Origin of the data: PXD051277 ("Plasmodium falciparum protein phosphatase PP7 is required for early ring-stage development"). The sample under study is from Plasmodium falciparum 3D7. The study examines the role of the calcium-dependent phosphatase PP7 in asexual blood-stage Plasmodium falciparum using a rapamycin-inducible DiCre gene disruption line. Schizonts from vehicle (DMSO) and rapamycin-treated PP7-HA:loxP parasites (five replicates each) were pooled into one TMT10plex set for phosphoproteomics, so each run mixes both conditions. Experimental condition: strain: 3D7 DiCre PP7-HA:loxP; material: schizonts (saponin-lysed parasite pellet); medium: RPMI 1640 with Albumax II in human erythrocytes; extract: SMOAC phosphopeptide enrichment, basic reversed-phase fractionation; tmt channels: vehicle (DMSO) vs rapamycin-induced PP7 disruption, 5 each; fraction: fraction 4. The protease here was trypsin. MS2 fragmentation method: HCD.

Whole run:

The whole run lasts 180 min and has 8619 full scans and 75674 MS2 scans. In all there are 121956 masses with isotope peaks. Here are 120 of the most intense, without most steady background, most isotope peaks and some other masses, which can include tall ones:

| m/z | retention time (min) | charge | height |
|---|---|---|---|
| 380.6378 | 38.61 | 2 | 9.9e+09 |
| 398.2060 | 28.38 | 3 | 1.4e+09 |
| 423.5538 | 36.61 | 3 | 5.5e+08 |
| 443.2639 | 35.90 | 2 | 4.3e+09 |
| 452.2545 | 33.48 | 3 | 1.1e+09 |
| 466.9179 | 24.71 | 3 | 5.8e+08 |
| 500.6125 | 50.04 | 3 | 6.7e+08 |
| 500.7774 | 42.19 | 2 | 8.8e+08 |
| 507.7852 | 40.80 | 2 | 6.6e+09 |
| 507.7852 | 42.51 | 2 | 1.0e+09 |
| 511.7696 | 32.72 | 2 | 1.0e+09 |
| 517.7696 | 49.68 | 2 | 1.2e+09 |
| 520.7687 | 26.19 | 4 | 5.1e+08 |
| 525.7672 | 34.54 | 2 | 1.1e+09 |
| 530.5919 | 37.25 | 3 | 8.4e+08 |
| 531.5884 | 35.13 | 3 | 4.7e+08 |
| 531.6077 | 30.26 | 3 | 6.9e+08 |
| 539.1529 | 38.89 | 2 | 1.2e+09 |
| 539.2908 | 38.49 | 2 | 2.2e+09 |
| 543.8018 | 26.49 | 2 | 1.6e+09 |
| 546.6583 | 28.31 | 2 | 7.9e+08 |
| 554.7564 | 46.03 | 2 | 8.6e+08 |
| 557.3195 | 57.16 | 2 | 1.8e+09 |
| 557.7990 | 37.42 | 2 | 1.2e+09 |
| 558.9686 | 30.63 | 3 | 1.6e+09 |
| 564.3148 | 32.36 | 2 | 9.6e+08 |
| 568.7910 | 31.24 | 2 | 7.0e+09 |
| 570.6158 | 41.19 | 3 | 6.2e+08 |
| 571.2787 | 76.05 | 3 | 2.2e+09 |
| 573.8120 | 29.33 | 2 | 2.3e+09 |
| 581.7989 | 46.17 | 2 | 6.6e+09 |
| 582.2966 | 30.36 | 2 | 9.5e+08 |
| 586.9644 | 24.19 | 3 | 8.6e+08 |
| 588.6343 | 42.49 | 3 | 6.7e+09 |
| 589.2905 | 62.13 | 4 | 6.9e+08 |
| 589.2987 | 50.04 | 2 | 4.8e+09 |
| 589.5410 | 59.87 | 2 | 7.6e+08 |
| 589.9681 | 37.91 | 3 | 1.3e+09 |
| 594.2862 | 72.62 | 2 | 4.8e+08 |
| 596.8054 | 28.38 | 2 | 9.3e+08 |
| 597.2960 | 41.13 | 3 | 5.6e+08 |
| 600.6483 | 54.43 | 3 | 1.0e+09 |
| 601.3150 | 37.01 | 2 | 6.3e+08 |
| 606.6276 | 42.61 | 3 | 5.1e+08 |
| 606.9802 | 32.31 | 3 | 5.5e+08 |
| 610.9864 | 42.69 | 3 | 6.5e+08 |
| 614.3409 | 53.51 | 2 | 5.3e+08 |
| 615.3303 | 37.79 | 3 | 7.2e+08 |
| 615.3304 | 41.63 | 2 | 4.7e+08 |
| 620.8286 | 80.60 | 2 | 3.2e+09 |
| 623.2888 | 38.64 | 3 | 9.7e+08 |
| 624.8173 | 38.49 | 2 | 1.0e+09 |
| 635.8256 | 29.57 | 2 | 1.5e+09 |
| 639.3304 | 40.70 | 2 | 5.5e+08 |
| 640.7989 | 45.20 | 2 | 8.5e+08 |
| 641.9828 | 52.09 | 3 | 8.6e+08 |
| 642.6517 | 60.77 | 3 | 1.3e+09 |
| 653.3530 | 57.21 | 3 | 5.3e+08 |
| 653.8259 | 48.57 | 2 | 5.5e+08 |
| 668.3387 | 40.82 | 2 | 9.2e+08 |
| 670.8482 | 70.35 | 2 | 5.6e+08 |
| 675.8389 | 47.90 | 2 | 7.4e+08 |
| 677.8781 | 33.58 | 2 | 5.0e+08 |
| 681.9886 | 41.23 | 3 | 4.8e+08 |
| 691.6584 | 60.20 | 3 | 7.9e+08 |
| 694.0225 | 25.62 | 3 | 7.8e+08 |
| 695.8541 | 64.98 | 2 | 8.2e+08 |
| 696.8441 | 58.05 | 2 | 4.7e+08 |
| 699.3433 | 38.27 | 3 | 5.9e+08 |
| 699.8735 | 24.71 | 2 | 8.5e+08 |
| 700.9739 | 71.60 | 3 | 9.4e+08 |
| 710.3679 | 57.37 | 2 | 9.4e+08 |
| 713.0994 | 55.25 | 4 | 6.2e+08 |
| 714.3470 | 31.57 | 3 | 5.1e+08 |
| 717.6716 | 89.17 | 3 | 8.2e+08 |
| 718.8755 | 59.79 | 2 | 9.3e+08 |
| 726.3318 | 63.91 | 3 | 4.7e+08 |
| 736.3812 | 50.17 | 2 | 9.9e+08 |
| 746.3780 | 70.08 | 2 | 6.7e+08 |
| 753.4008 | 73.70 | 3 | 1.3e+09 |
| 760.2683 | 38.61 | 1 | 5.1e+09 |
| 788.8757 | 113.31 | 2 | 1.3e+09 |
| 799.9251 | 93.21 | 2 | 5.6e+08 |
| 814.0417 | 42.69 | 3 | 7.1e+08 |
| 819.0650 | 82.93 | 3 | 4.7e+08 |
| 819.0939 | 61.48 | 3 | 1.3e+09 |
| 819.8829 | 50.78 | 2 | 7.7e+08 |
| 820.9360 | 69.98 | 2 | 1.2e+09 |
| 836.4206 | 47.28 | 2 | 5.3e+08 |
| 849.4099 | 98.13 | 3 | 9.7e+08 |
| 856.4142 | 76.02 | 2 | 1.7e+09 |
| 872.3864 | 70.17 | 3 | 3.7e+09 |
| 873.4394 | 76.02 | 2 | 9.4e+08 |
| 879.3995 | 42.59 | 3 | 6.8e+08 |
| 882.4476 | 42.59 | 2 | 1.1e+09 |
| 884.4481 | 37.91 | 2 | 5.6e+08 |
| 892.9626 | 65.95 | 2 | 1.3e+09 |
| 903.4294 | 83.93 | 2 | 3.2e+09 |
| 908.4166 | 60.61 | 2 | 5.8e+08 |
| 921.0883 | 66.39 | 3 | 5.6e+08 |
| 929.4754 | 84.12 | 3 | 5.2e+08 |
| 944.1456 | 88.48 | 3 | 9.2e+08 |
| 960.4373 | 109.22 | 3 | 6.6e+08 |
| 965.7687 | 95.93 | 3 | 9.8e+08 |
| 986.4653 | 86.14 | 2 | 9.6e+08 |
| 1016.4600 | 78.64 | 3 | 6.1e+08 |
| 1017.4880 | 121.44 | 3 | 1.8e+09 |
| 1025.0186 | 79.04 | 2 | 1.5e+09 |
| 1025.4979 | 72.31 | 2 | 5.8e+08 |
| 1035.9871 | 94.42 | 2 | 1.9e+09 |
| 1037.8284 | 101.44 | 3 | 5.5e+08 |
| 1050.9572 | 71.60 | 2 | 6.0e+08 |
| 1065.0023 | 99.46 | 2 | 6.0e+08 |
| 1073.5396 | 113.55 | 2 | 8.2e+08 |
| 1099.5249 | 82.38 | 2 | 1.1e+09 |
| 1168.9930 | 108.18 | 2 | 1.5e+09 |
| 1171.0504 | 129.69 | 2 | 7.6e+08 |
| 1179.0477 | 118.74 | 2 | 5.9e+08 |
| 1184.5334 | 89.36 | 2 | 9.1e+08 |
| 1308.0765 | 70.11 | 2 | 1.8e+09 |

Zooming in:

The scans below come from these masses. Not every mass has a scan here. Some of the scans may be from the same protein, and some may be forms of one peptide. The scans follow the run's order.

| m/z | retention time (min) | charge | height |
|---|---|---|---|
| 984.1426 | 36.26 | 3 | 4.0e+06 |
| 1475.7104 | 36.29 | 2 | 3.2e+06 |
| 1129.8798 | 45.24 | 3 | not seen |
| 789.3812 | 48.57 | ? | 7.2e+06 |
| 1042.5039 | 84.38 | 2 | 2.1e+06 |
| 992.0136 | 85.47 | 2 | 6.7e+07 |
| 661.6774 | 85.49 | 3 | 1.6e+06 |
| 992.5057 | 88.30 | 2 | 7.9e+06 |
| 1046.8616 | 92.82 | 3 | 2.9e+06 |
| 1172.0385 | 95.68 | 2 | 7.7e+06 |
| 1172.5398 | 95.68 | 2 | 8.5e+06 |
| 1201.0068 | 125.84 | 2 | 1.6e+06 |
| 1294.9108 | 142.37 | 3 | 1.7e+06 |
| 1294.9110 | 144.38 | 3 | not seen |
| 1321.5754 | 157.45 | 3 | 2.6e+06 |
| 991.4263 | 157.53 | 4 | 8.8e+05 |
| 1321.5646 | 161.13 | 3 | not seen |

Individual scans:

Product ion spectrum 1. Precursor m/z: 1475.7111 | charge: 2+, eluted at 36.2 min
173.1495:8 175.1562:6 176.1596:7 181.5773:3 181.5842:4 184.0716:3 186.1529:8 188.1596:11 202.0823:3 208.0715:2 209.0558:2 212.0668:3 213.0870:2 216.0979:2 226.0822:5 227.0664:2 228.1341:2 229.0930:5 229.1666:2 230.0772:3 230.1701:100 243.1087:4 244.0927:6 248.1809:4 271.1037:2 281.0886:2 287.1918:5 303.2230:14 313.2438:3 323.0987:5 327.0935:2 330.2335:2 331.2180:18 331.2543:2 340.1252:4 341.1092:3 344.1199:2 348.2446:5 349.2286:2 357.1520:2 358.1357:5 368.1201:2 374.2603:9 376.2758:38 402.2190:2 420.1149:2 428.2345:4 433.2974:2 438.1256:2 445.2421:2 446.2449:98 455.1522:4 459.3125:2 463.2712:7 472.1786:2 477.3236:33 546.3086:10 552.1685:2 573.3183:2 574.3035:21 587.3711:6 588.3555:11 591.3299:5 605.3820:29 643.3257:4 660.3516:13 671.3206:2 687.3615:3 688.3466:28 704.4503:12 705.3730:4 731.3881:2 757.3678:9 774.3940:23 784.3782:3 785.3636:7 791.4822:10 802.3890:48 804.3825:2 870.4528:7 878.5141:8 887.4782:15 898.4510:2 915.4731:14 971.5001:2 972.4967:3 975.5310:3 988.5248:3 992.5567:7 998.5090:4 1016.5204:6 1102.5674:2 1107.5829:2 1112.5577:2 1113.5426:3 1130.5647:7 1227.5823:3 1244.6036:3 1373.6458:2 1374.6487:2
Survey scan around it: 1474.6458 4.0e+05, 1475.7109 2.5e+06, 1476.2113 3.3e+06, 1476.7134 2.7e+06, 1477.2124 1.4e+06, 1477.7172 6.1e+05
Fragment annotation:
y1 +K[TMT6plex] 376.28
y2 +T 477.32
y3 +Q 605.38
y4 +V 704.45
y5 +S 791.48
y6 +S 878.51
y7 +N 992.56
y8 +D 1107.58
b1 +[TMT6plex]-T 331.22
b2 +D 446.24
b3 +Q 574.30
b4 +N 688.35
b5 +N 802.39
b6 +L 915.47
b7 +T 1016.52
b8 +N 1130.56
b9 +N 1244.60
b10 +E 1373.65
y2-H2O 459.31
y3-H2O 587.37
y3-NH3 588.36
y7-NH3 975.53
b2-H2O 428.23
b4-NH3 671.32
b5-H2O 784.38
b5-NH3 785.36
b6-NH3 898.45
b7-H2O 998.51
b8-H2O 1112.56
b8-NH3 1113.54
b9-NH3 1227.58
a1 303.22
a3 546.31
a4 660.35
a5 774.39
a6 887.48
a7 988.52
a8 1102.57
int(NS-H2O) 184.07
int(NS) 202.08
int(TN) 216.10
int(NL) 228.13
int(NN) 229.09
int(ND) 230.08
int(QN) 243.11
int(DQ) 244.09
int(NND) 344.12
int(QNN) 357.15
int(DQN) 358.14
int(DQNN) 472.18
whole tag 230.17
b10 M+1 1374.65
Suggested sequence: [TMT6plex]-TDQNNLTNNENQNNDNSSVQTK[TMT6plex] (firm)

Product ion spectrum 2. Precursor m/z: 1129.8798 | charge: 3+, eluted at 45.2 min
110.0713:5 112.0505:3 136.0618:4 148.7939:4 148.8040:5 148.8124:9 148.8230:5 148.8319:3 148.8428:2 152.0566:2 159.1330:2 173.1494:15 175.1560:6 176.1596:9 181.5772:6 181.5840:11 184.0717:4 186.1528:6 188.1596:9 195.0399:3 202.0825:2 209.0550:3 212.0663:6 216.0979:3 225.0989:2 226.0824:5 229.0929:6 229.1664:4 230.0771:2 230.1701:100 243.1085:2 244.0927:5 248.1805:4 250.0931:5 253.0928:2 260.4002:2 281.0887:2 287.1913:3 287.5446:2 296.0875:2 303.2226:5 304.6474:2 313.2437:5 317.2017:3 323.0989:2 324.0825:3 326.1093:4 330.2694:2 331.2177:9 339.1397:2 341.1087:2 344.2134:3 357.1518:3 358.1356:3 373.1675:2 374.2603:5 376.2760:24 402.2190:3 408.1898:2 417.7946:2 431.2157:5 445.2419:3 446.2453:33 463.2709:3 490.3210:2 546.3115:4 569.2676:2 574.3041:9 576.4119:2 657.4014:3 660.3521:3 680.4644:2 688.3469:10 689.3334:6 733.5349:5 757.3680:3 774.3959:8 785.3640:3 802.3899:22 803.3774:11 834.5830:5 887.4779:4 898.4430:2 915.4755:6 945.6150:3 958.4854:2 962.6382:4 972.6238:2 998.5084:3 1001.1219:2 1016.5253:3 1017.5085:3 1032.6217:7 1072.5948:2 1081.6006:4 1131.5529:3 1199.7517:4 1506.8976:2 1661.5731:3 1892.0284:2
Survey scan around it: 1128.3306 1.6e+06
Fragment annotation:
y1 +K[TMT6plex] 376.28
y2 +K[TMT6plex] 733.53
y3 +T 834.58
y3^2 417.79
y4 +Q 962.64
b1 +[TMT6plex]-T 331.22
b2 +D 446.25
b3 +Q 574.30
b4 +N 688.35
b5 +N 802.39
b6 +L 915.48
b7 +T 1016.53
y4-NH3 945.62
b5-NH3 785.36
b6-NH3 898.44
b7-H2O 998.51
a1 303.22
a3 546.31
a4 660.35
a5 774.40
a6 887.48
int(QNN) 357.15
int(DQN) 358.14
whole tag 230.17
Suggested sequence: [TMT6plex]-TDQNNLTNNENQNNDNS[Phospho]SVQTK[TMT6plex]K[TMT6plex] (tentative); else [TMT6plex]-TDQNNLTNNENQNNDNSS[Phospho]VQTK[TMT6plex]K[TMT6plex] (tentative)
The peaks do not settle the modification site.

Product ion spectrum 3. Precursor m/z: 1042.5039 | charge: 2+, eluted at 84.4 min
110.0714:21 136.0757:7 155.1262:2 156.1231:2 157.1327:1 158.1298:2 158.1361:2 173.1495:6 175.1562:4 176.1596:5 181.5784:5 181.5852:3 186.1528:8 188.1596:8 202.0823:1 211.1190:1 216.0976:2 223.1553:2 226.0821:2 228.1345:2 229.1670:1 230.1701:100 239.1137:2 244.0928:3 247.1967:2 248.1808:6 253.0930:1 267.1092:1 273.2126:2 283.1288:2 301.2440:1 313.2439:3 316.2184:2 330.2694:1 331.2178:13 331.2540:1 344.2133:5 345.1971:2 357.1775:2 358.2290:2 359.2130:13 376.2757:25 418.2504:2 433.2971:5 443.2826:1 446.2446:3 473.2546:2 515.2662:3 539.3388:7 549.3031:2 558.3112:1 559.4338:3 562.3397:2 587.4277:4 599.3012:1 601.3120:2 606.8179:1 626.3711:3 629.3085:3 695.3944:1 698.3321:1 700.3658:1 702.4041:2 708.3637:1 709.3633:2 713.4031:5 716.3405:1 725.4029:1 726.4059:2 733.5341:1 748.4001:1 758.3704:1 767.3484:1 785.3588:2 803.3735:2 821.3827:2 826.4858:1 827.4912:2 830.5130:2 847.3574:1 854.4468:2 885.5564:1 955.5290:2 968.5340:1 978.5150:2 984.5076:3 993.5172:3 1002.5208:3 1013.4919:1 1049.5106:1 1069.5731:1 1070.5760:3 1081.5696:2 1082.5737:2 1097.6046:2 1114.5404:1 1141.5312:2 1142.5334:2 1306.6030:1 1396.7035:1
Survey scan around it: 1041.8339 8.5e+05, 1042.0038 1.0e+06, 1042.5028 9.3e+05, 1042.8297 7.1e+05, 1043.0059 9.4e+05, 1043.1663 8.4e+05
Fragment annotation: none
Suggested sequence: unassigned

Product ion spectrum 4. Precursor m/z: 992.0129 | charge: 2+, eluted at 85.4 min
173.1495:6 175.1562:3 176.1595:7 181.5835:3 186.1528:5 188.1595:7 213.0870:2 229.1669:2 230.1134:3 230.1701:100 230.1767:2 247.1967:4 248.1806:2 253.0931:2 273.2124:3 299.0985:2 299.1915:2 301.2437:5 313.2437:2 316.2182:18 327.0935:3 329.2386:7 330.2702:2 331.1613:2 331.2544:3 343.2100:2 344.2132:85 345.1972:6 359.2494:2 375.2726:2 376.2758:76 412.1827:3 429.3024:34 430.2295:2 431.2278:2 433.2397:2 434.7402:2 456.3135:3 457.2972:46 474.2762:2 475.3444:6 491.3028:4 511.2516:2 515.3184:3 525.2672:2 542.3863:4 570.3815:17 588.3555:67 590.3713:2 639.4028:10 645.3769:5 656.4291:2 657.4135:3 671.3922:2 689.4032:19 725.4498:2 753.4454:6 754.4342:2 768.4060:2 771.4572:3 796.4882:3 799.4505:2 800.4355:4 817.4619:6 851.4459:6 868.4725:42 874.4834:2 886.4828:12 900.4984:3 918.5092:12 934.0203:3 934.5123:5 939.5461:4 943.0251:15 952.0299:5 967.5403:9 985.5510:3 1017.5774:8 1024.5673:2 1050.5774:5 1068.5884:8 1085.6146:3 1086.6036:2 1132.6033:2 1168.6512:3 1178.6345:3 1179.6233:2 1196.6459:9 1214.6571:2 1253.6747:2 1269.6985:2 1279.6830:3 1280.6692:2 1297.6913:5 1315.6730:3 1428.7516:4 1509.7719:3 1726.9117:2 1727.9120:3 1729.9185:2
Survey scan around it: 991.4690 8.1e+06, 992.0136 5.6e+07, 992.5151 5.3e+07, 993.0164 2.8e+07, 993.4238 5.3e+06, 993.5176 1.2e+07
Fragment annotation:
y1 +K[TMT6plex] 376.28
y2 +D 491.30
y3 +P 588.36
y4 +T 689.40
y5 +Q 817.46
y6 +T 918.51
y7 +V 1017.58
y8 +D 1132.60
b1 +[TMT6plex]-N 344.21
b2 +I 457.30
b3 +L 570.38
y1-NH3 359.25
y2-NH3 474.28
y4-H2O 671.39
y5-H2O 799.45
y5-NH3 800.44
y6-H2O 900.50
y10-H3PO4 1315.67
y11-H3PO4 1428.75
b4-H3PO4 639.40
b5-H3PO4 753.45
b6-H3PO4 868.47
b7-H3PO4 967.54
b8-H3PO4 1068.59
b9-H3PO4 1196.65
b10-H3PO4 1297.69
b12-H3PO4 1509.77
a1 316.22
a2 429.30
a3 542.39
p-H3PO4^2 943.03
int(PD) 213.09
int(TQ) 230.11
int(TQT) 331.16
int(VTQT) 430.23
whole tag 230.17
Suggested sequence: [TMT6plex]-NILS[Phospho]NDVTQTPDK[TMT6plex] (good)

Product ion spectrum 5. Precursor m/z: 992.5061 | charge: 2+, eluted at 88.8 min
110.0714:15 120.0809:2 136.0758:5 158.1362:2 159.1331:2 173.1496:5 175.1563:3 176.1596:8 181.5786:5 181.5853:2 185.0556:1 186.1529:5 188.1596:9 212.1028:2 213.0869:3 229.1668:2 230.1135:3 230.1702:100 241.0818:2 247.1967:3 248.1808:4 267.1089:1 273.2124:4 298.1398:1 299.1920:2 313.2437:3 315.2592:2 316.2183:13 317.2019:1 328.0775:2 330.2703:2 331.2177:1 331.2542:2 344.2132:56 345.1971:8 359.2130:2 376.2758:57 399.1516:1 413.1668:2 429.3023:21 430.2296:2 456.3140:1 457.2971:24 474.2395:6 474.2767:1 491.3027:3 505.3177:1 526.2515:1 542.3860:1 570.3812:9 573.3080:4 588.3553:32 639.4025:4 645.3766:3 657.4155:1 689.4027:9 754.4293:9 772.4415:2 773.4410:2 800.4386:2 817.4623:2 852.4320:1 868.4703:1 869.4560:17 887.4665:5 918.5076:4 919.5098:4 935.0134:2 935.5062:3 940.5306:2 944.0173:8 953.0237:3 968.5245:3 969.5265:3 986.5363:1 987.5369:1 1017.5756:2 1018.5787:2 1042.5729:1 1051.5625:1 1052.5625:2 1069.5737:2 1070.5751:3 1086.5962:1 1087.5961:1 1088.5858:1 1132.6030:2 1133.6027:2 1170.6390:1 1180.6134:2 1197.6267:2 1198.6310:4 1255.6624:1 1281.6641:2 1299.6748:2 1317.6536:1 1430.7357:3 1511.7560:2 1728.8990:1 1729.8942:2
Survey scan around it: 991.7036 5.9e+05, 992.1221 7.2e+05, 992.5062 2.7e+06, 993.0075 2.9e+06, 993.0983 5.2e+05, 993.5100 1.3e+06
Relative to scan 4, the neutral mass is about 0.99 Da heavier. The peaks in common include scan 4's y1, y2, y3, y4, y5, y6, y7 and y8.
Fragment annotation:
y1 +K[TMT6plex] 376.28
y2 +D 491.30
y3 +P 588.36
y4 +T 689.40
y5 +Q 817.46
y6 +T 918.51
y7 +V 1017.58
y8 +D 1132.60
b1 +[TMT6plex]-N 344.21
b2 +I 457.30
b3 +L 570.38
y2-NH3 474.28
y5-NH3 800.44
b4-H3PO4 639.40
b5-H3PO4 754.43
b6-H3PO4 869.46
b7-H3PO4 968.52
b8-H3PO4 1069.57
b9-H3PO4 1197.63
a1 316.22
a2 429.30
a3 542.39
int(TQ-H2O) 212.10
int(PD) 213.09
int(TQ) 230.11
int(VTQT) 430.23
whole tag 230.17
y6 M+1 919.51
b7-H3PO4 M+1 969.53
y8 M+1 1133.60
Suggested sequence: [TMT6plex]-NILS[Phospho]N[Deamidated]DVTQTPDK[TMT6plex] (good)

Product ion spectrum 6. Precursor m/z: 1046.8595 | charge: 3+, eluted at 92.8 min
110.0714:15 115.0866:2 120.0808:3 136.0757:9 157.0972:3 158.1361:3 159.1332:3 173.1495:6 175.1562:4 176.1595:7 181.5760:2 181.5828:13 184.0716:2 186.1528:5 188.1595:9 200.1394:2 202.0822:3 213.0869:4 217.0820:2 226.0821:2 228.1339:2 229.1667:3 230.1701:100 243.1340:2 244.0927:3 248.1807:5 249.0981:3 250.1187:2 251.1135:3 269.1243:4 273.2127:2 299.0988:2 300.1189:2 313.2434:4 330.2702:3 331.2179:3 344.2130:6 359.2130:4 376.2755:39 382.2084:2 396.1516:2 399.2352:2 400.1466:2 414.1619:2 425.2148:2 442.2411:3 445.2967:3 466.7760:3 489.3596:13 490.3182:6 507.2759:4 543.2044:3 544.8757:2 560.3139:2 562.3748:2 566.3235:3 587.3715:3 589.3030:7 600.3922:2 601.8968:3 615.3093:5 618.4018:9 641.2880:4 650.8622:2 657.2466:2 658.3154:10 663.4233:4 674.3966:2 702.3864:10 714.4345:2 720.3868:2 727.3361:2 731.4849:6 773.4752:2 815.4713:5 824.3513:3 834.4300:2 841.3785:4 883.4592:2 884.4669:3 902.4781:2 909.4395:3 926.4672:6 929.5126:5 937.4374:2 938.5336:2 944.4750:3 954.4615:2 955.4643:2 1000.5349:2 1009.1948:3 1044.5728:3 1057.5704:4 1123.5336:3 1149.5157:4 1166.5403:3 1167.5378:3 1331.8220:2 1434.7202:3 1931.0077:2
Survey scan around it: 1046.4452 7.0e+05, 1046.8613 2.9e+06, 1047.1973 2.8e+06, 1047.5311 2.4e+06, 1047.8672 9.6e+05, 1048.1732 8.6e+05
Fragment annotation: none
Suggested sequence: no peptide assigned

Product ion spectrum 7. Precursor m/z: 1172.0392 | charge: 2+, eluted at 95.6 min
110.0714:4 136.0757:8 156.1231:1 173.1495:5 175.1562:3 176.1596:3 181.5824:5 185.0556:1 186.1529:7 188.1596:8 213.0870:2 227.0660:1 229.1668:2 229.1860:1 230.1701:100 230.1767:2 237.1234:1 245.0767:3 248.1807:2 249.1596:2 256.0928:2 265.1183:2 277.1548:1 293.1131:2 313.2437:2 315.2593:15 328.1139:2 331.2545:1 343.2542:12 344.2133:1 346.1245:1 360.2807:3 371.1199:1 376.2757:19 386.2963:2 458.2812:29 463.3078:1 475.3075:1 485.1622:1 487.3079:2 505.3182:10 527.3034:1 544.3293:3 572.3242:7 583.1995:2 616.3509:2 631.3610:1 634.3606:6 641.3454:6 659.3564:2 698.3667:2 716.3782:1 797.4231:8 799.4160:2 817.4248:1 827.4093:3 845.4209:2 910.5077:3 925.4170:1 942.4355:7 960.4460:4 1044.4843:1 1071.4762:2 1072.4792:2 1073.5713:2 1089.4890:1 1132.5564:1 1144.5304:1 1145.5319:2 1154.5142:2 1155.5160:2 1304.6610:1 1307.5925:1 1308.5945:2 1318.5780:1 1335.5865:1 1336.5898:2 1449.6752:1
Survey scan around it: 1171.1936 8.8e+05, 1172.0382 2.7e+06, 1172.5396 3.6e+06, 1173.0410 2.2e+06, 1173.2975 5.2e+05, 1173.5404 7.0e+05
Fragment annotation:
y1 +K[TMT6plex] 376.28
y2 +E 505.32
y3 +E 634.36
y4 +Y 797.42
y5 +I 910.51
y6 +Y 1073.57
b1 +[TMT6plex]-I 343.25
b2 +D 458.28
b3 +N 572.32
b4 +S 659.36
b5 +G 716.38
b6 +E 845.42
b7 +D 960.45
b8 +E 1089.49
y2-H2O 487.31
y3-H2O 616.35
b4-H2O 641.35
b5-H2O 698.37
b6-H2O 827.41
b7-H2O 942.44
b8-H2O 1071.48
b10-H3PO4 1335.59
a1 315.26
a3 544.33
a4 631.36
a6 817.42
int(ED-H2O) 227.07
int(ED) 245.08
int(YI-CO) 249.16
int(YE-CO) 265.12
int(YI) 277.15
int(YE) 293.11
immonium Y 136.08
whole tag 230.17
b8-H2O M+1 1072.48
Suggested sequence: [TMT6plex]-IDNSGEDET[Phospho]YIYEEK[TMT6plex] (firm)

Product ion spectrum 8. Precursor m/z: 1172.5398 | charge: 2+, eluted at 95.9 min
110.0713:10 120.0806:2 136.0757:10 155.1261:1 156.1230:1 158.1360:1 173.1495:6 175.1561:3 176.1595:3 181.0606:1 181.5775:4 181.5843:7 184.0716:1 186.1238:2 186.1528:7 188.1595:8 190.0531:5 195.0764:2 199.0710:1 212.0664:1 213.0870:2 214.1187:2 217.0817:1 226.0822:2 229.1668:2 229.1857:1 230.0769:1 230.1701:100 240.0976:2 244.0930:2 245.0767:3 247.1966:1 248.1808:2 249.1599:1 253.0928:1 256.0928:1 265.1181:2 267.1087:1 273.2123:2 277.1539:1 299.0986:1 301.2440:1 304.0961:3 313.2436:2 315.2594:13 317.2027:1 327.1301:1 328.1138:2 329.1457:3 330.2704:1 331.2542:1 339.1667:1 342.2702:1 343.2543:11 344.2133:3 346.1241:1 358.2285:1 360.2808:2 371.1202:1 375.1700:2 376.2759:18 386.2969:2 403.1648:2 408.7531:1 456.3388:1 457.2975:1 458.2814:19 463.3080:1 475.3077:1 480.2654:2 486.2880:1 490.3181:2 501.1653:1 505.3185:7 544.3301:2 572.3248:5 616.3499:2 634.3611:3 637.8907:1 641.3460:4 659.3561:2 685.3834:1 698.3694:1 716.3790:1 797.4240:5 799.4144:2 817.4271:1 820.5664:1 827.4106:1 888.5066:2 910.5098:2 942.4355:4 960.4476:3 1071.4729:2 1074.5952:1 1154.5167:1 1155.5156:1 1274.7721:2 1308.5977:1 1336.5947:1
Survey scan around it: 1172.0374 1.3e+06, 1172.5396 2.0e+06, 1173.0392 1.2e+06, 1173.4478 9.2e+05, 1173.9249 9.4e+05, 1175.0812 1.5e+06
Fragment annotation:
y1 +K[TMT6plex] 376.28
y2 +E 505.32
y3 +E 634.36
y4 +Y 797.42
y5 +I 910.51
b1 +[TMT6plex]-I 343.25
b2 +D 458.28
b3 +N 572.32
b4 +S 659.36
b5 +G 716.38
b7 +ED 960.45
y3-H2O 616.35
b4-H2O 641.35
b5-H2O 698.37
b6-H2O 827.41
b7-H2O 942.44
b8-H2O 1071.47
a1 315.26
a3 544.33
immonium Y 136.08
whole tag 230.17
Suggested sequence: [TMT6plex]-IDNSGEDET[Phospho]YIYEEK[TMT6plex] as its M+1 isotope (fair); else [TMT6plex]-IDNSGEDETY[Phospho]IYEEK[TMT6plex] as its M+1 isotope (speculative)
The peaks do not settle the modification site.

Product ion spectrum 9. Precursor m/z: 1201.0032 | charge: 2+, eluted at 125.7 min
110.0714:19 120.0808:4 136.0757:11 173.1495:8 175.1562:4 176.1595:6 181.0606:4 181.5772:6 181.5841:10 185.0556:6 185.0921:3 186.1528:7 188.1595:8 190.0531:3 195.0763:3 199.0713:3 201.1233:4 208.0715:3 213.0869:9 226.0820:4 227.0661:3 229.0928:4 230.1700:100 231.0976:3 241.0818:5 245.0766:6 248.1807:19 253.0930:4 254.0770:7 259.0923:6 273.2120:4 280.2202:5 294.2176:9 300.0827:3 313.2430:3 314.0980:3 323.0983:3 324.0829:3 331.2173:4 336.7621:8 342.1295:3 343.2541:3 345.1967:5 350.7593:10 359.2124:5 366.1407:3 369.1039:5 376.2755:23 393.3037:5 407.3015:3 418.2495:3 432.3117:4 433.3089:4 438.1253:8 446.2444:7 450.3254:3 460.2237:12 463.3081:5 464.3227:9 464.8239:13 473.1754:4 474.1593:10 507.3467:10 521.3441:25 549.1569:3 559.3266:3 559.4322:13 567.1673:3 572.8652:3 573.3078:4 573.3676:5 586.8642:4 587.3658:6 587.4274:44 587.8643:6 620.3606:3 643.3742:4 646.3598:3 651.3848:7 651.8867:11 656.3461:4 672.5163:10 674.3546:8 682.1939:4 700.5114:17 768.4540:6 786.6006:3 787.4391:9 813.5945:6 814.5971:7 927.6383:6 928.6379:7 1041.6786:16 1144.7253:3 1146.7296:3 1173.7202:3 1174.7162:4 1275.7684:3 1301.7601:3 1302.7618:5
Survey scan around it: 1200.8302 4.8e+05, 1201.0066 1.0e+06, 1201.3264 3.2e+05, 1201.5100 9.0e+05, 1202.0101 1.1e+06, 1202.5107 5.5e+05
Fragment annotation:
b1 +[TMT6plex]-K[TMT6plex] 587.43
b2 +I 700.51
b3 +I 813.59
b4 +N 927.64
b5 +N 1041.68
b7 +ME 1301.76
b7^2 651.38
a1 559.43
a2 672.52
whole tag 230.17
b7^2 M+1 651.89
b4 M+1 928.64
b7 M+1 1302.76
Suggested sequence: [TMT6plex]-K[TMT6plex]IINNMEC[Carbamidomethyl]S[Phospho]DS[Phospho]DEDI (good)

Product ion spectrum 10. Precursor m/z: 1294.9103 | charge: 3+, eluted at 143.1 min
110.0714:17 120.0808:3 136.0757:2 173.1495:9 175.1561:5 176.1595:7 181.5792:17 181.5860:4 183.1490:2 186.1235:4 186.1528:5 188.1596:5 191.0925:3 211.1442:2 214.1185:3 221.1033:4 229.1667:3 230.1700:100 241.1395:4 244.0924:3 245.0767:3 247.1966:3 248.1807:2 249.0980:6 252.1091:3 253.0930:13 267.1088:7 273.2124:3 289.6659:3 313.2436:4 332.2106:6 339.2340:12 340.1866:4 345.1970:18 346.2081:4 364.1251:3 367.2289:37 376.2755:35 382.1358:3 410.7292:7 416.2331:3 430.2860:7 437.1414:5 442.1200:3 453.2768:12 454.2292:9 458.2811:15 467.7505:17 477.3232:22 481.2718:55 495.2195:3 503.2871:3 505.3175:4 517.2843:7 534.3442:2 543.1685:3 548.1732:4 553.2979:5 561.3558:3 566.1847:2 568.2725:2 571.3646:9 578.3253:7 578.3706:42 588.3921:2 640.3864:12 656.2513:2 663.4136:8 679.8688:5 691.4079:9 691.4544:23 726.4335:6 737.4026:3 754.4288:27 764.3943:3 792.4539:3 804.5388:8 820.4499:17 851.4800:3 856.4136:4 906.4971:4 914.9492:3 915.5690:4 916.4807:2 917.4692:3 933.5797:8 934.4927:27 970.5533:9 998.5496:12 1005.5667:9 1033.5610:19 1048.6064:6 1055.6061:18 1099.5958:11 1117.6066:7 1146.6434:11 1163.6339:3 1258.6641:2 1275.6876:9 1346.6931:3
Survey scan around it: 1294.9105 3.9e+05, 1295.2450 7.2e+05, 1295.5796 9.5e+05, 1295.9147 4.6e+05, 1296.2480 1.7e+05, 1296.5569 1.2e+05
Fragment annotation:
y1 +K[TMT6plex] 376.28
y2 +T 477.32
y3 +T 578.37
y4 +I 691.45
y5 +I 804.54
y6 +E 933.58
y7 +D 1048.61
y8 +D 1163.63
b1 +[TMT6plex]-H 367.23
b2 +N 481.27
b2^2 241.14
b3 +P 578.33
b3^2 289.67
b4 +L 691.41
b4^2 346.21
b5 +E 820.45
b5^2 410.73
b6 +N 934.49
b6^2 467.75
b7 +V 1033.56
b7^2 517.28
b8 +I 1146.64
b9 +E 1275.69
b11^2 +HD 764.39
y6-H2O 915.57
y10-H3PO4 1346.69
b6-H2O 916.48
b6-NH3 917.47
b9-NH3 1258.66
b13-H3PO4^2 856.41
a1 339.23
a2 453.28
a4 663.41
a5 792.45
a6 906.50
a7 1005.57
int(PL-CO) 183.15
int(NV-CO) 186.12
int(PL) 211.14
int(NV) 214.12
int(EN) 244.09
int(DE) 245.08
int(EH-H2O) 249.10
int(HD) 253.09
int(EH) 267.11
int(PLE) 340.19
int(EHD-H2O) 364.13
int(EHD) 382.14
int(NPLE) 454.23
int(IEHD) 495.22
int(PLENV) 553.30
immonium H 110.07
immonium F 120.08
whole tag 230.17
Suggested sequence: [TMT6plex]-HNPLENVIEHDS[Phospho]DS[Phospho]TTFLS[Phospho]NDDEIITTK[TMT6plex] (speculative); else [TMT6plex]-HNPLENVIEHDS[Phospho]DSTT[Phospho]FLS[Phospho]NDDEIITTK[TMT6plex] (speculative); else [TMT6plex]-HNPLENVIEHDS[Phospho]DST[Phospho]TFLS[Phospho]NDDEIITTK[TMT6plex] (speculative); else [TMT6plex]-HNPLENVIEHDS[Phospho]DS[Phospho]TT[Phospho]FLSNDDEIITTK[TMT6plex] (speculative)
The peaks do not settle the modification site.

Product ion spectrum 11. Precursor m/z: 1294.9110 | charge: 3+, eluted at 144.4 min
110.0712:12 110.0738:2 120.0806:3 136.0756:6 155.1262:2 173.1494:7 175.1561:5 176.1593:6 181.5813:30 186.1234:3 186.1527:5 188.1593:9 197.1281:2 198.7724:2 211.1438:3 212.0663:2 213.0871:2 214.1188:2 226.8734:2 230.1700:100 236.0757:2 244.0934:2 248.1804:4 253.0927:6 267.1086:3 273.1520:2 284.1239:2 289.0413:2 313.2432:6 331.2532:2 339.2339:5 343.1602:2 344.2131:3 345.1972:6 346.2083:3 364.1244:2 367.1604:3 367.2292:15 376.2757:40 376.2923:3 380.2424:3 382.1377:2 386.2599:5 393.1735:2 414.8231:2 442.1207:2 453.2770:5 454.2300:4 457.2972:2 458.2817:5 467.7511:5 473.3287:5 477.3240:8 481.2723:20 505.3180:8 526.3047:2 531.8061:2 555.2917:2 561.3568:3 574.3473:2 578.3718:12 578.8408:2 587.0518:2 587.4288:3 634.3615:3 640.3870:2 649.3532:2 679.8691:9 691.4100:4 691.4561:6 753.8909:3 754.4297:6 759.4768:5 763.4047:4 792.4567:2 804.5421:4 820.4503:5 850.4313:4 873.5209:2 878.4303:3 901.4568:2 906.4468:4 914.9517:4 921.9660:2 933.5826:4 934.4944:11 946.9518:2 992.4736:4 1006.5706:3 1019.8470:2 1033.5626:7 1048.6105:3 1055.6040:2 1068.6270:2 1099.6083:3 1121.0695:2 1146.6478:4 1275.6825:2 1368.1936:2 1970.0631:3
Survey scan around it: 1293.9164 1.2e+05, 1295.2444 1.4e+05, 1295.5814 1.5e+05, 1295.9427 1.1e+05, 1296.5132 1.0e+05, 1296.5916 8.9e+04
Fragment annotation:
y1 +K[TMT6plex] 376.28
y2 +T 477.32
y3 +T 578.37
y4 +I 691.46
y5 +I 804.54
y6 +E 933.58
y7 +D 1048.61
b1 +[TMT6plex]-H 367.23
b2 +N 481.27
b4 +PL 691.41
b4^2 346.21
b5 +E 820.45
b6 +N 934.49
b6^2 467.75
b7 +V 1033.56
b8 +I 1146.65
b9 +E 1275.68
a1 339.23
a2 453.28
a5 792.46
int(ENV) 343.16
int(EHD-H2O) 364.12
int(EHD) 382.14
int(NPLE) 454.23
immonium H 110.07
immonium F 120.08
whole tag 230.17
Suggested sequence: [TMT6plex]-HNPLENVIEHDS[Phospho]DS[Phospho]TTFLS[Phospho]NDDEIITTK[TMT6plex] (speculative); else [TMT6plex]-HNPLENVIEHDSDS[Phospho]TT[Phospho]FLS[Phospho]NDDEIITTK[TMT6plex] (speculative); else [TMT6plex]-HNPLENVIEHDS[Phospho]DSTT[Phospho]FLS[Phospho]NDDEIITTK[TMT6plex] (speculative); else [TMT6plex]-HNPLENVIEHDS[Phospho]DST[Phospho]TFLS[Phospho]NDDEIITTK[TMT6plex] (speculative)
The peaks do not settle the modification site.

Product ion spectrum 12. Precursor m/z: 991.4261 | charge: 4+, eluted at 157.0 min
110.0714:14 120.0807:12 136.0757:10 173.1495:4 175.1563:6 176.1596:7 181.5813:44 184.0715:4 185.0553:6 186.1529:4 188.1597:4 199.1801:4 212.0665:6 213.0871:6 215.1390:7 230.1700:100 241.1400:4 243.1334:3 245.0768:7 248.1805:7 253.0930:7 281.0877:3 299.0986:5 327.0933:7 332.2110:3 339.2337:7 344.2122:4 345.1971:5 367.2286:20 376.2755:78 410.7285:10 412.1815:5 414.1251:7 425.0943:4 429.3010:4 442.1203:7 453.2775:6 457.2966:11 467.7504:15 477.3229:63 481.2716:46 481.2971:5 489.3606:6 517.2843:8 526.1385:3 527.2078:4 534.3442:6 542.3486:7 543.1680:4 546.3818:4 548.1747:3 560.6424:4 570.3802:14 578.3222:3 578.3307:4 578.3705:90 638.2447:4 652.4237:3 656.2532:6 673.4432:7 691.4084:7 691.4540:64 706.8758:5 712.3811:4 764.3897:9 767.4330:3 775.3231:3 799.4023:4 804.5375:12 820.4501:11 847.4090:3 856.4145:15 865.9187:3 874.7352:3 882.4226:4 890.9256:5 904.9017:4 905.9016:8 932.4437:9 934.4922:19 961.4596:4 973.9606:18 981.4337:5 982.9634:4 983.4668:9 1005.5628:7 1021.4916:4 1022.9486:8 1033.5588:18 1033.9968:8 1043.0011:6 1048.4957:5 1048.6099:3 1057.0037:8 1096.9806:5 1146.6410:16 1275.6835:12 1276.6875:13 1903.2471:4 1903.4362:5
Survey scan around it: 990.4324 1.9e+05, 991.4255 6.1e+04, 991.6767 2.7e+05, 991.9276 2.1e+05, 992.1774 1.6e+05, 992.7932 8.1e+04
Fragment annotation:
y1 +K[TMT6plex] 376.28
y2 +T 477.32
y3 +T 578.37
y4 +I 691.45
y5 +I 804.54
y7 +DE 1048.61
b1 +[TMT6plex]-H 367.23
b2 +N 481.27
b2^2 241.14
b3 +P 578.32
b4 +L 691.41
b5 +E 820.45
b5^2 410.73
b6 +N 934.49
b6^2 467.75
b7 +V 1033.56
b7^2 517.28
b8 +I 1146.64
b9 +E 1275.68
b10^2 +H 706.88
b11^2 +D 764.39
y4-H2O 673.44
b13-H3PO4^2 856.41
a1 339.23
a2 453.28
a7 1005.56
int(IT) 215.14
int(LE) 243.13
int(DE) 245.08
int(HD) 253.09
int(LS[Phospho]) 281.09
immonium H 110.07
immonium F 120.08
whole tag 230.17
b9 M+1 1276.69
Suggested sequence: [TMT6plex]-HNPLENVIEHDS[Phospho]DS[Phospho]TT[Phospho]FLS[Phospho]NDDEIITTK[TMT6plex] (speculative); else [TMT6plex]-HNPLENVIEHDS[Phospho]DST[Phospho]T[Phospho]FLS[Phospho]NDDEIITTK[TMT6plex] (speculative); else [TMT6plex]-HNPLENVIEHDS[Phospho]DS[Phospho]T[Phospho]TFLS[Phospho]NDDEIITTK[TMT6plex] (speculative); else [TMT6plex]-HNPLENVIEHDS[Phospho]DS[Phospho]T[Phospho]T[Phospho]FLSNDDEIITTK[TMT6plex] (speculative)
The peaks do not settle the modification site.

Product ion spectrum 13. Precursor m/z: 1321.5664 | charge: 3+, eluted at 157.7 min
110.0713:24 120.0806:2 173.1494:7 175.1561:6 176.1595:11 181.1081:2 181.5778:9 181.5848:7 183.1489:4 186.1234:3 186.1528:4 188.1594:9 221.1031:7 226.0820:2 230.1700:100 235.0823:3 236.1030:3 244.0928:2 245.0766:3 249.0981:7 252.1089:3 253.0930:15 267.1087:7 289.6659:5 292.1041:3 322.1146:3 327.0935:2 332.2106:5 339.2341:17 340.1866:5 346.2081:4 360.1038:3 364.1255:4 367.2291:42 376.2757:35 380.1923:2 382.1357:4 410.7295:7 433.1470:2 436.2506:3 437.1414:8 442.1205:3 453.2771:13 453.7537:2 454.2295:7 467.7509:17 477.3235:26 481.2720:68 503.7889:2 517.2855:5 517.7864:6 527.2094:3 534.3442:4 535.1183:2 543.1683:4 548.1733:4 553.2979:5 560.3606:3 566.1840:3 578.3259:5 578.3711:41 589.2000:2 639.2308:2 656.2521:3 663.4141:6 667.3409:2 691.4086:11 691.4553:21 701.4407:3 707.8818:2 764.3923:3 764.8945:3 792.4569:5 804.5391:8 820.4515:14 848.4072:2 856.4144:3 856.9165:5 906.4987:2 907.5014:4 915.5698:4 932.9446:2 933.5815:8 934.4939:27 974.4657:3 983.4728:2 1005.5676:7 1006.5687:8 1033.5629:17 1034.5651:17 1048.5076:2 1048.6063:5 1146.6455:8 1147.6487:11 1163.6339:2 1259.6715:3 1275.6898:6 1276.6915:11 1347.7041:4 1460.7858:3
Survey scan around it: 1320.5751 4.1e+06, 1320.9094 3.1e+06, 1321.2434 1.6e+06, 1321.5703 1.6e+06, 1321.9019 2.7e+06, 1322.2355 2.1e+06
Fragment annotation:
y1 +K[TMT6plex] 376.28
y2 +T 477.32
y3 +T 578.37
y4 +I 691.46
y5 +I 804.54
y6 +E 933.58
y7 +D 1048.61
y8 +D 1163.63
b1 +[TMT6plex]-H 367.23
b2 +N 481.27
b3 +P 578.33
b3^2 289.67
b4 +L 691.41
b4^2 346.21
b5 +E 820.45
b5^2 410.73
b6 +N 934.49
b6^2 467.75
b7 +V 1033.56
b7^2 517.29
b8 +I 1146.65
b9 +E 1275.69
b11^2 +HD 764.39
y3-H2O 560.36
y6-H2O 915.57
y9-H2O 1259.67
b13-H3PO4^2 856.41
a1 339.23
a2 453.28
a4 663.41
a5 792.46
a6 906.50
a7 1005.57
int(EN-H2O) 226.08
int(EN) 244.09
int(DE) 245.08
int(EH-H2O) 249.10
int(HD) 253.09
int(EH) 267.11
int(PLE) 340.19
int(DDE) 360.10
int(EHD-H2O) 364.13
int(IEH) 380.19
int(EHD) 382.14
int(NPLE) 454.23
int(HDS[Phospho]D) 535.12
int(PLENV) 553.30
immonium H 110.07
immonium F 120.08
whole tag 230.17
b7^2 M+1 517.79
b11^2 M+1 764.89
b13-H3PO4^2 M+1 856.92
a7 M+1 1006.57
b7 M+1 1034.57
b8 M+1 1147.65
Suggested sequence: [TMT6plex]-HNPLENVIEHDS[Phospho]DS[Phospho]TT[Phospho]FLS[Phospho]NDDEIITTK[TMT6plex] (speculative); else [TMT6plex]-HNPLENVIEHDS[Phospho]DS[Phospho]T[Phospho]TFLS[Phospho]NDDEIITTK[TMT6plex] (speculative); else [TMT6plex]-HNPLENVIEHDS[Phospho]DST[Phospho]T[Phospho]FLS[Phospho]NDDEIITTK[TMT6plex] (speculative); else [TMT6plex]-HNPLENVIEHDS[Phospho]DS[Phospho]T[Phospho]T[Phospho]FLSNDDEIITTK[TMT6plex] (speculative)
The peaks do not settle the modification site.

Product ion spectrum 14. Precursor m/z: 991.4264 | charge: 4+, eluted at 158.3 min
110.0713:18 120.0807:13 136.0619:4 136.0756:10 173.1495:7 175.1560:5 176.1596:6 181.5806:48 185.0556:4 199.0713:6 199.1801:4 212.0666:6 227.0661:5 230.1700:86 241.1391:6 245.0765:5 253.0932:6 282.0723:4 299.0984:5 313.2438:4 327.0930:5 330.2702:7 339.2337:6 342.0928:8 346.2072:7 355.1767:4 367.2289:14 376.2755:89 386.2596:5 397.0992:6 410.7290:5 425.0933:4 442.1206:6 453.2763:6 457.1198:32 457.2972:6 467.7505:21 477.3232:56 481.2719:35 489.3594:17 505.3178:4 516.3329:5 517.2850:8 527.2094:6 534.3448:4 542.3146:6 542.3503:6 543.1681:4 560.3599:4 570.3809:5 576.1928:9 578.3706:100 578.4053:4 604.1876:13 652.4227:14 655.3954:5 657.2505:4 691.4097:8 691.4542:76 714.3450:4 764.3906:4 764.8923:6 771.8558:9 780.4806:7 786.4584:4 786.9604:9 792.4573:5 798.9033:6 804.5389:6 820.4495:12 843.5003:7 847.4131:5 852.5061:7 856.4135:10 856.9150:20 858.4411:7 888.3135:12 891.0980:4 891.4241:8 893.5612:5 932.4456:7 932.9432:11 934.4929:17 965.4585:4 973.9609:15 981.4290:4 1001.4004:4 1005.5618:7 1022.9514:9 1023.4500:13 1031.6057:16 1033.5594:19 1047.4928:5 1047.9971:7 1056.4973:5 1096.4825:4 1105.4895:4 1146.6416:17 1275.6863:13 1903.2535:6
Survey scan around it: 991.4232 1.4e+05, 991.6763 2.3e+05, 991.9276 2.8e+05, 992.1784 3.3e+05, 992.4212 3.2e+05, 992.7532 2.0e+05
Fragment annotation:
y1 +K[TMT6plex] 376.28
y2 +T 477.32
y3 +T 578.37
y4 +I 691.45
y5 +I 804.54
b1 +[TMT6plex]-H 367.23
b2 +N 481.27
b2^2 241.14
b4 +PL 691.41
b4^2 346.21
b5 +E 820.45
b5^2 410.73
b6 +N 934.49
b6^2 467.75
b7 +V 1033.56
b7^2 517.29
b8 +I 1146.64
b9 +E 1275.69
b11^2 +HD 764.39
y3-H2O 560.36
b12-H3PO4^2 798.90
b13-H3PO4^2 856.41
a1 339.23
a2 453.28
a5 792.46
a7 1005.56
int(DE-H2O) 227.07
int(DE) 245.08
int(HD) 253.09
immonium H 110.07
immonium F 120.08
whole tag 230.17
b11^2 M+1 764.89
b13-H3PO4^2 M+1 856.92
Suggested sequence: [TMT6plex]-HNPLENVIEHDS[Phospho]DS[Phospho]TT[Phospho]FLS[Phospho]NDDEIITTK[TMT6plex] (speculative); else [TMT6plex]-HNPLENVIEHDS[Phospho]DS[Phospho]T[Phospho]TFLS[Phospho]NDDEIITTK[TMT6plex] (speculative); else [TMT6plex]-HNPLENVIEHDS[Phospho]DST[Phospho]T[Phospho]FLS[Phospho]NDDEIITTK[TMT6plex] (speculative); else [TMT6plex]-HNPLENVIEHDS[Phospho]DS[Phospho]T[Phospho]T[Phospho]FLSNDDEIITTK[TMT6plex] (speculative)
The peaks do not settle the modification site.

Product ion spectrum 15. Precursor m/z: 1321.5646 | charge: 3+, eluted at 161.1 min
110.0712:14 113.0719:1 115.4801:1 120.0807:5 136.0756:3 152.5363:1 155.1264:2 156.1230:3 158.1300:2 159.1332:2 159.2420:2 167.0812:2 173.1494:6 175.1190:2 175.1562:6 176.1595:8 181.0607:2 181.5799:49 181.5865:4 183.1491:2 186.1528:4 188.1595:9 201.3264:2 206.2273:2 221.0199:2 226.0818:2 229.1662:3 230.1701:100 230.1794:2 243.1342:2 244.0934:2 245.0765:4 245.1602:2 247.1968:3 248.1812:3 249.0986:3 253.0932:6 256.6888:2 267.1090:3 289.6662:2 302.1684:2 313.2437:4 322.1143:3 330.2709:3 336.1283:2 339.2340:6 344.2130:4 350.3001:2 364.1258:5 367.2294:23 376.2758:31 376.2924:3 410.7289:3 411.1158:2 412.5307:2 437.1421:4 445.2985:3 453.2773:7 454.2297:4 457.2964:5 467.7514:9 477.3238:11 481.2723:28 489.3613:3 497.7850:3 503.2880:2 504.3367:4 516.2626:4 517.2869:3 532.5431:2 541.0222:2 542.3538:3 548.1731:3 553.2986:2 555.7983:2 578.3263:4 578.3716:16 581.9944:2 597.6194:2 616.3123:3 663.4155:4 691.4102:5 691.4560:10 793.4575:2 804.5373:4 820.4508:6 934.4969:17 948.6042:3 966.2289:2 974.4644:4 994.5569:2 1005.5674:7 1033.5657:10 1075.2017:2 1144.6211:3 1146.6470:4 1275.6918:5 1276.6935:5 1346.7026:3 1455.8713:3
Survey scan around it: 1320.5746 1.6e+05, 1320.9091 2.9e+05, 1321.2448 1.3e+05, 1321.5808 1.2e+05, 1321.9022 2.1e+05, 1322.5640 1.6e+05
Fragment annotation:
y1 +K[TMT6plex] 376.28
y2 +T 477.32
y3 +T 578.37
y4 +I 691.46
y5 +I 804.54
b1 +[TMT6plex]-H 367.23
b2 +N 481.27
b3 +P 578.33
b3^2 289.67
b4 +L 691.41
b5 +E 820.45
b5^2 410.73
b6 +N 934.50
b6^2 467.75
b7 +V 1033.57
b7^2 517.29
b8 +I 1146.65
b9 +E 1275.69
y10-H3PO4 1346.70
a1 339.23
a2 453.28
a4 663.42
a7 1005.57
int(NPLE) 454.23
int(PLENV) 553.30
immonium H 110.07
immonium F 120.08
whole tag 230.17
b9 M+1 1276.69
Suggested sequence: [TMT6plex]-HNPLENVIEHDS[Phospho]DS[Phospho]TT[Phospho]FLS[Phospho]NDDEIITTK[TMT6plex] (speculative); else [TMT6plex]-HNPLENVIEHDS[Phospho]DS[Phospho]T[Phospho]TFLS[Phospho]NDDEIITTK[TMT6plex] (speculative); else [TMT6plex]-HNPLENVIEHDS[Phospho]DST[Phospho]T[Phospho]FLS[Phospho]NDDEIITTK[TMT6plex] (speculative); else [TMT6plex]-HNPLENVIEHDSDS[Phospho]T[Phospho]T[Phospho]FLS[Phospho]NDDEIITTK[TMT6plex] (speculative)
The peaks do not settle the modification site.

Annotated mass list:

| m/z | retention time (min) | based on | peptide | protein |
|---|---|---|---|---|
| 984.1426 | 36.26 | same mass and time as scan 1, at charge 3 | [TMT6plex]-TDQNNLTNNENQNNDNSSVQTK[TMT6plex] | tRNA (guanine(26)-N(2))-dimethyltransferase (Q8IEC3) |
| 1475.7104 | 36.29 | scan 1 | [TMT6plex]-TDQNNLTNNENQNNDNSSVQTK[TMT6plex] | tRNA (guanine(26)-N(2))-dimethyltransferase (Q8IEC3) |
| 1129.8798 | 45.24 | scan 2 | [TMT6plex]-TDQNNLTNNENQNNDNS[Phospho]SVQTK[TMT6plex]K[TMT6plex] (site uncertain) | tRNA (guanine(26)-N(2))-dimethyltransferase (Q8IEC3) |
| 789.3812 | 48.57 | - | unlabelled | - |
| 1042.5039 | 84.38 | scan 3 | unlabelled | - |
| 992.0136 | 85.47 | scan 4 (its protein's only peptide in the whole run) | [TMT6plex]-NILS[Phospho]NDVTQTPDK[TMT6plex] | Replication protein A1, small (Q8I3A1) (rests on one peptide) |
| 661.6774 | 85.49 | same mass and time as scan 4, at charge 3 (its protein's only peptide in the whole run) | [TMT6plex]-NILS[Phospho]NDVTQTPDK[TMT6plex] | Replication protein A1, small (Q8I3A1) (rests on one peptide) |
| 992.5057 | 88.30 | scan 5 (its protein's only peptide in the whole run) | [TMT6plex]-NILS[Phospho]N[Deamidated]DVTQTPDK[TMT6plex] | Replication protein A1, small (Q8I3A1) (rests on one peptide) |
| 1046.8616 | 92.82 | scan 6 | unlabelled | - |
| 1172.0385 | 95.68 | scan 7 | [TMT6plex]-IDNSGEDET[Phospho]YIYEEK[TMT6plex] | tRNA (guanine(26)-N(2))-dimethyltransferase (Q8IEC3) |
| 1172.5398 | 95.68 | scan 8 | [TMT6plex]-IDNSGEDET[Phospho]YIYEEK[TMT6plex] as its M+1 isotope (site uncertain) | tRNA (guanine(26)-N(2))-dimethyltransferase (Q8IEC3) |
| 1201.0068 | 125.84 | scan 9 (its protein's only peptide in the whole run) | [TMT6plex]-K[TMT6plex]IINNMEC[Carbamidomethyl]S[Phospho]DS[Phospho]DEDI | Phosducin-like protein 2, putative (A0A143ZZR4) (rests on one peptide) |
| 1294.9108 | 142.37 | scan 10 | [TMT6plex]-HNPLENVIEHDS[Phospho]DS[Phospho]TTFLS[Phospho]NDDEIITTK[TMT6plex] (only a guess) | tRNA (guanine(26)-N(2))-dimethyltransferase (Q8IEC3), if the peptide is right |
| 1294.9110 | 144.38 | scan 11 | [TMT6plex]-HNPLENVIEHDS[Phospho]DS[Phospho]TTFLS[Phospho]NDDEIITTK[TMT6plex] (only a guess) | tRNA (guanine(26)-N(2))-dimethyltransferase (Q8IEC3), if the peptide is right |
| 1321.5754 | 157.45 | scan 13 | [TMT6plex]-HNPLENVIEHDS[Phospho]DS[Phospho]TT[Phospho]FLS[Phospho]NDDEIITTK[TMT6plex] (site uncertain) | tRNA (guanine(26)-N(2))-dimethyltransferase (Q8IEC3) |
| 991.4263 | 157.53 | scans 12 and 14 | [TMT6plex]-HNPLENVIEHDS[Phospho]DS[Phospho]TT[Phospho]FLS[Phospho]NDDEIITTK[TMT6plex] (site uncertain) | tRNA (guanine(26)-N(2))-dimethyltransferase (Q8IEC3) |
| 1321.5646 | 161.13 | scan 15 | [TMT6plex]-HNPLENVIEHDS[Phospho]DS[Phospho]TT[Phospho]FLS[Phospho]NDDEIITTK[TMT6plex] (site uncertain) | tRNA (guanine(26)-N(2))-dimethyltransferase (Q8IEC3) |

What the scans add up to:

- Scans 1, 2, 7, 8, 12, 13, 14 and 15: 4 peptides of tRNA (guanine(26)-N(2))-dimethyltransferase (PF3D7_1319300, Q8IEC3). These scans cover residues 224-266 and 717-739 of its 804 residues. Scans 10 and 11 may belong here too.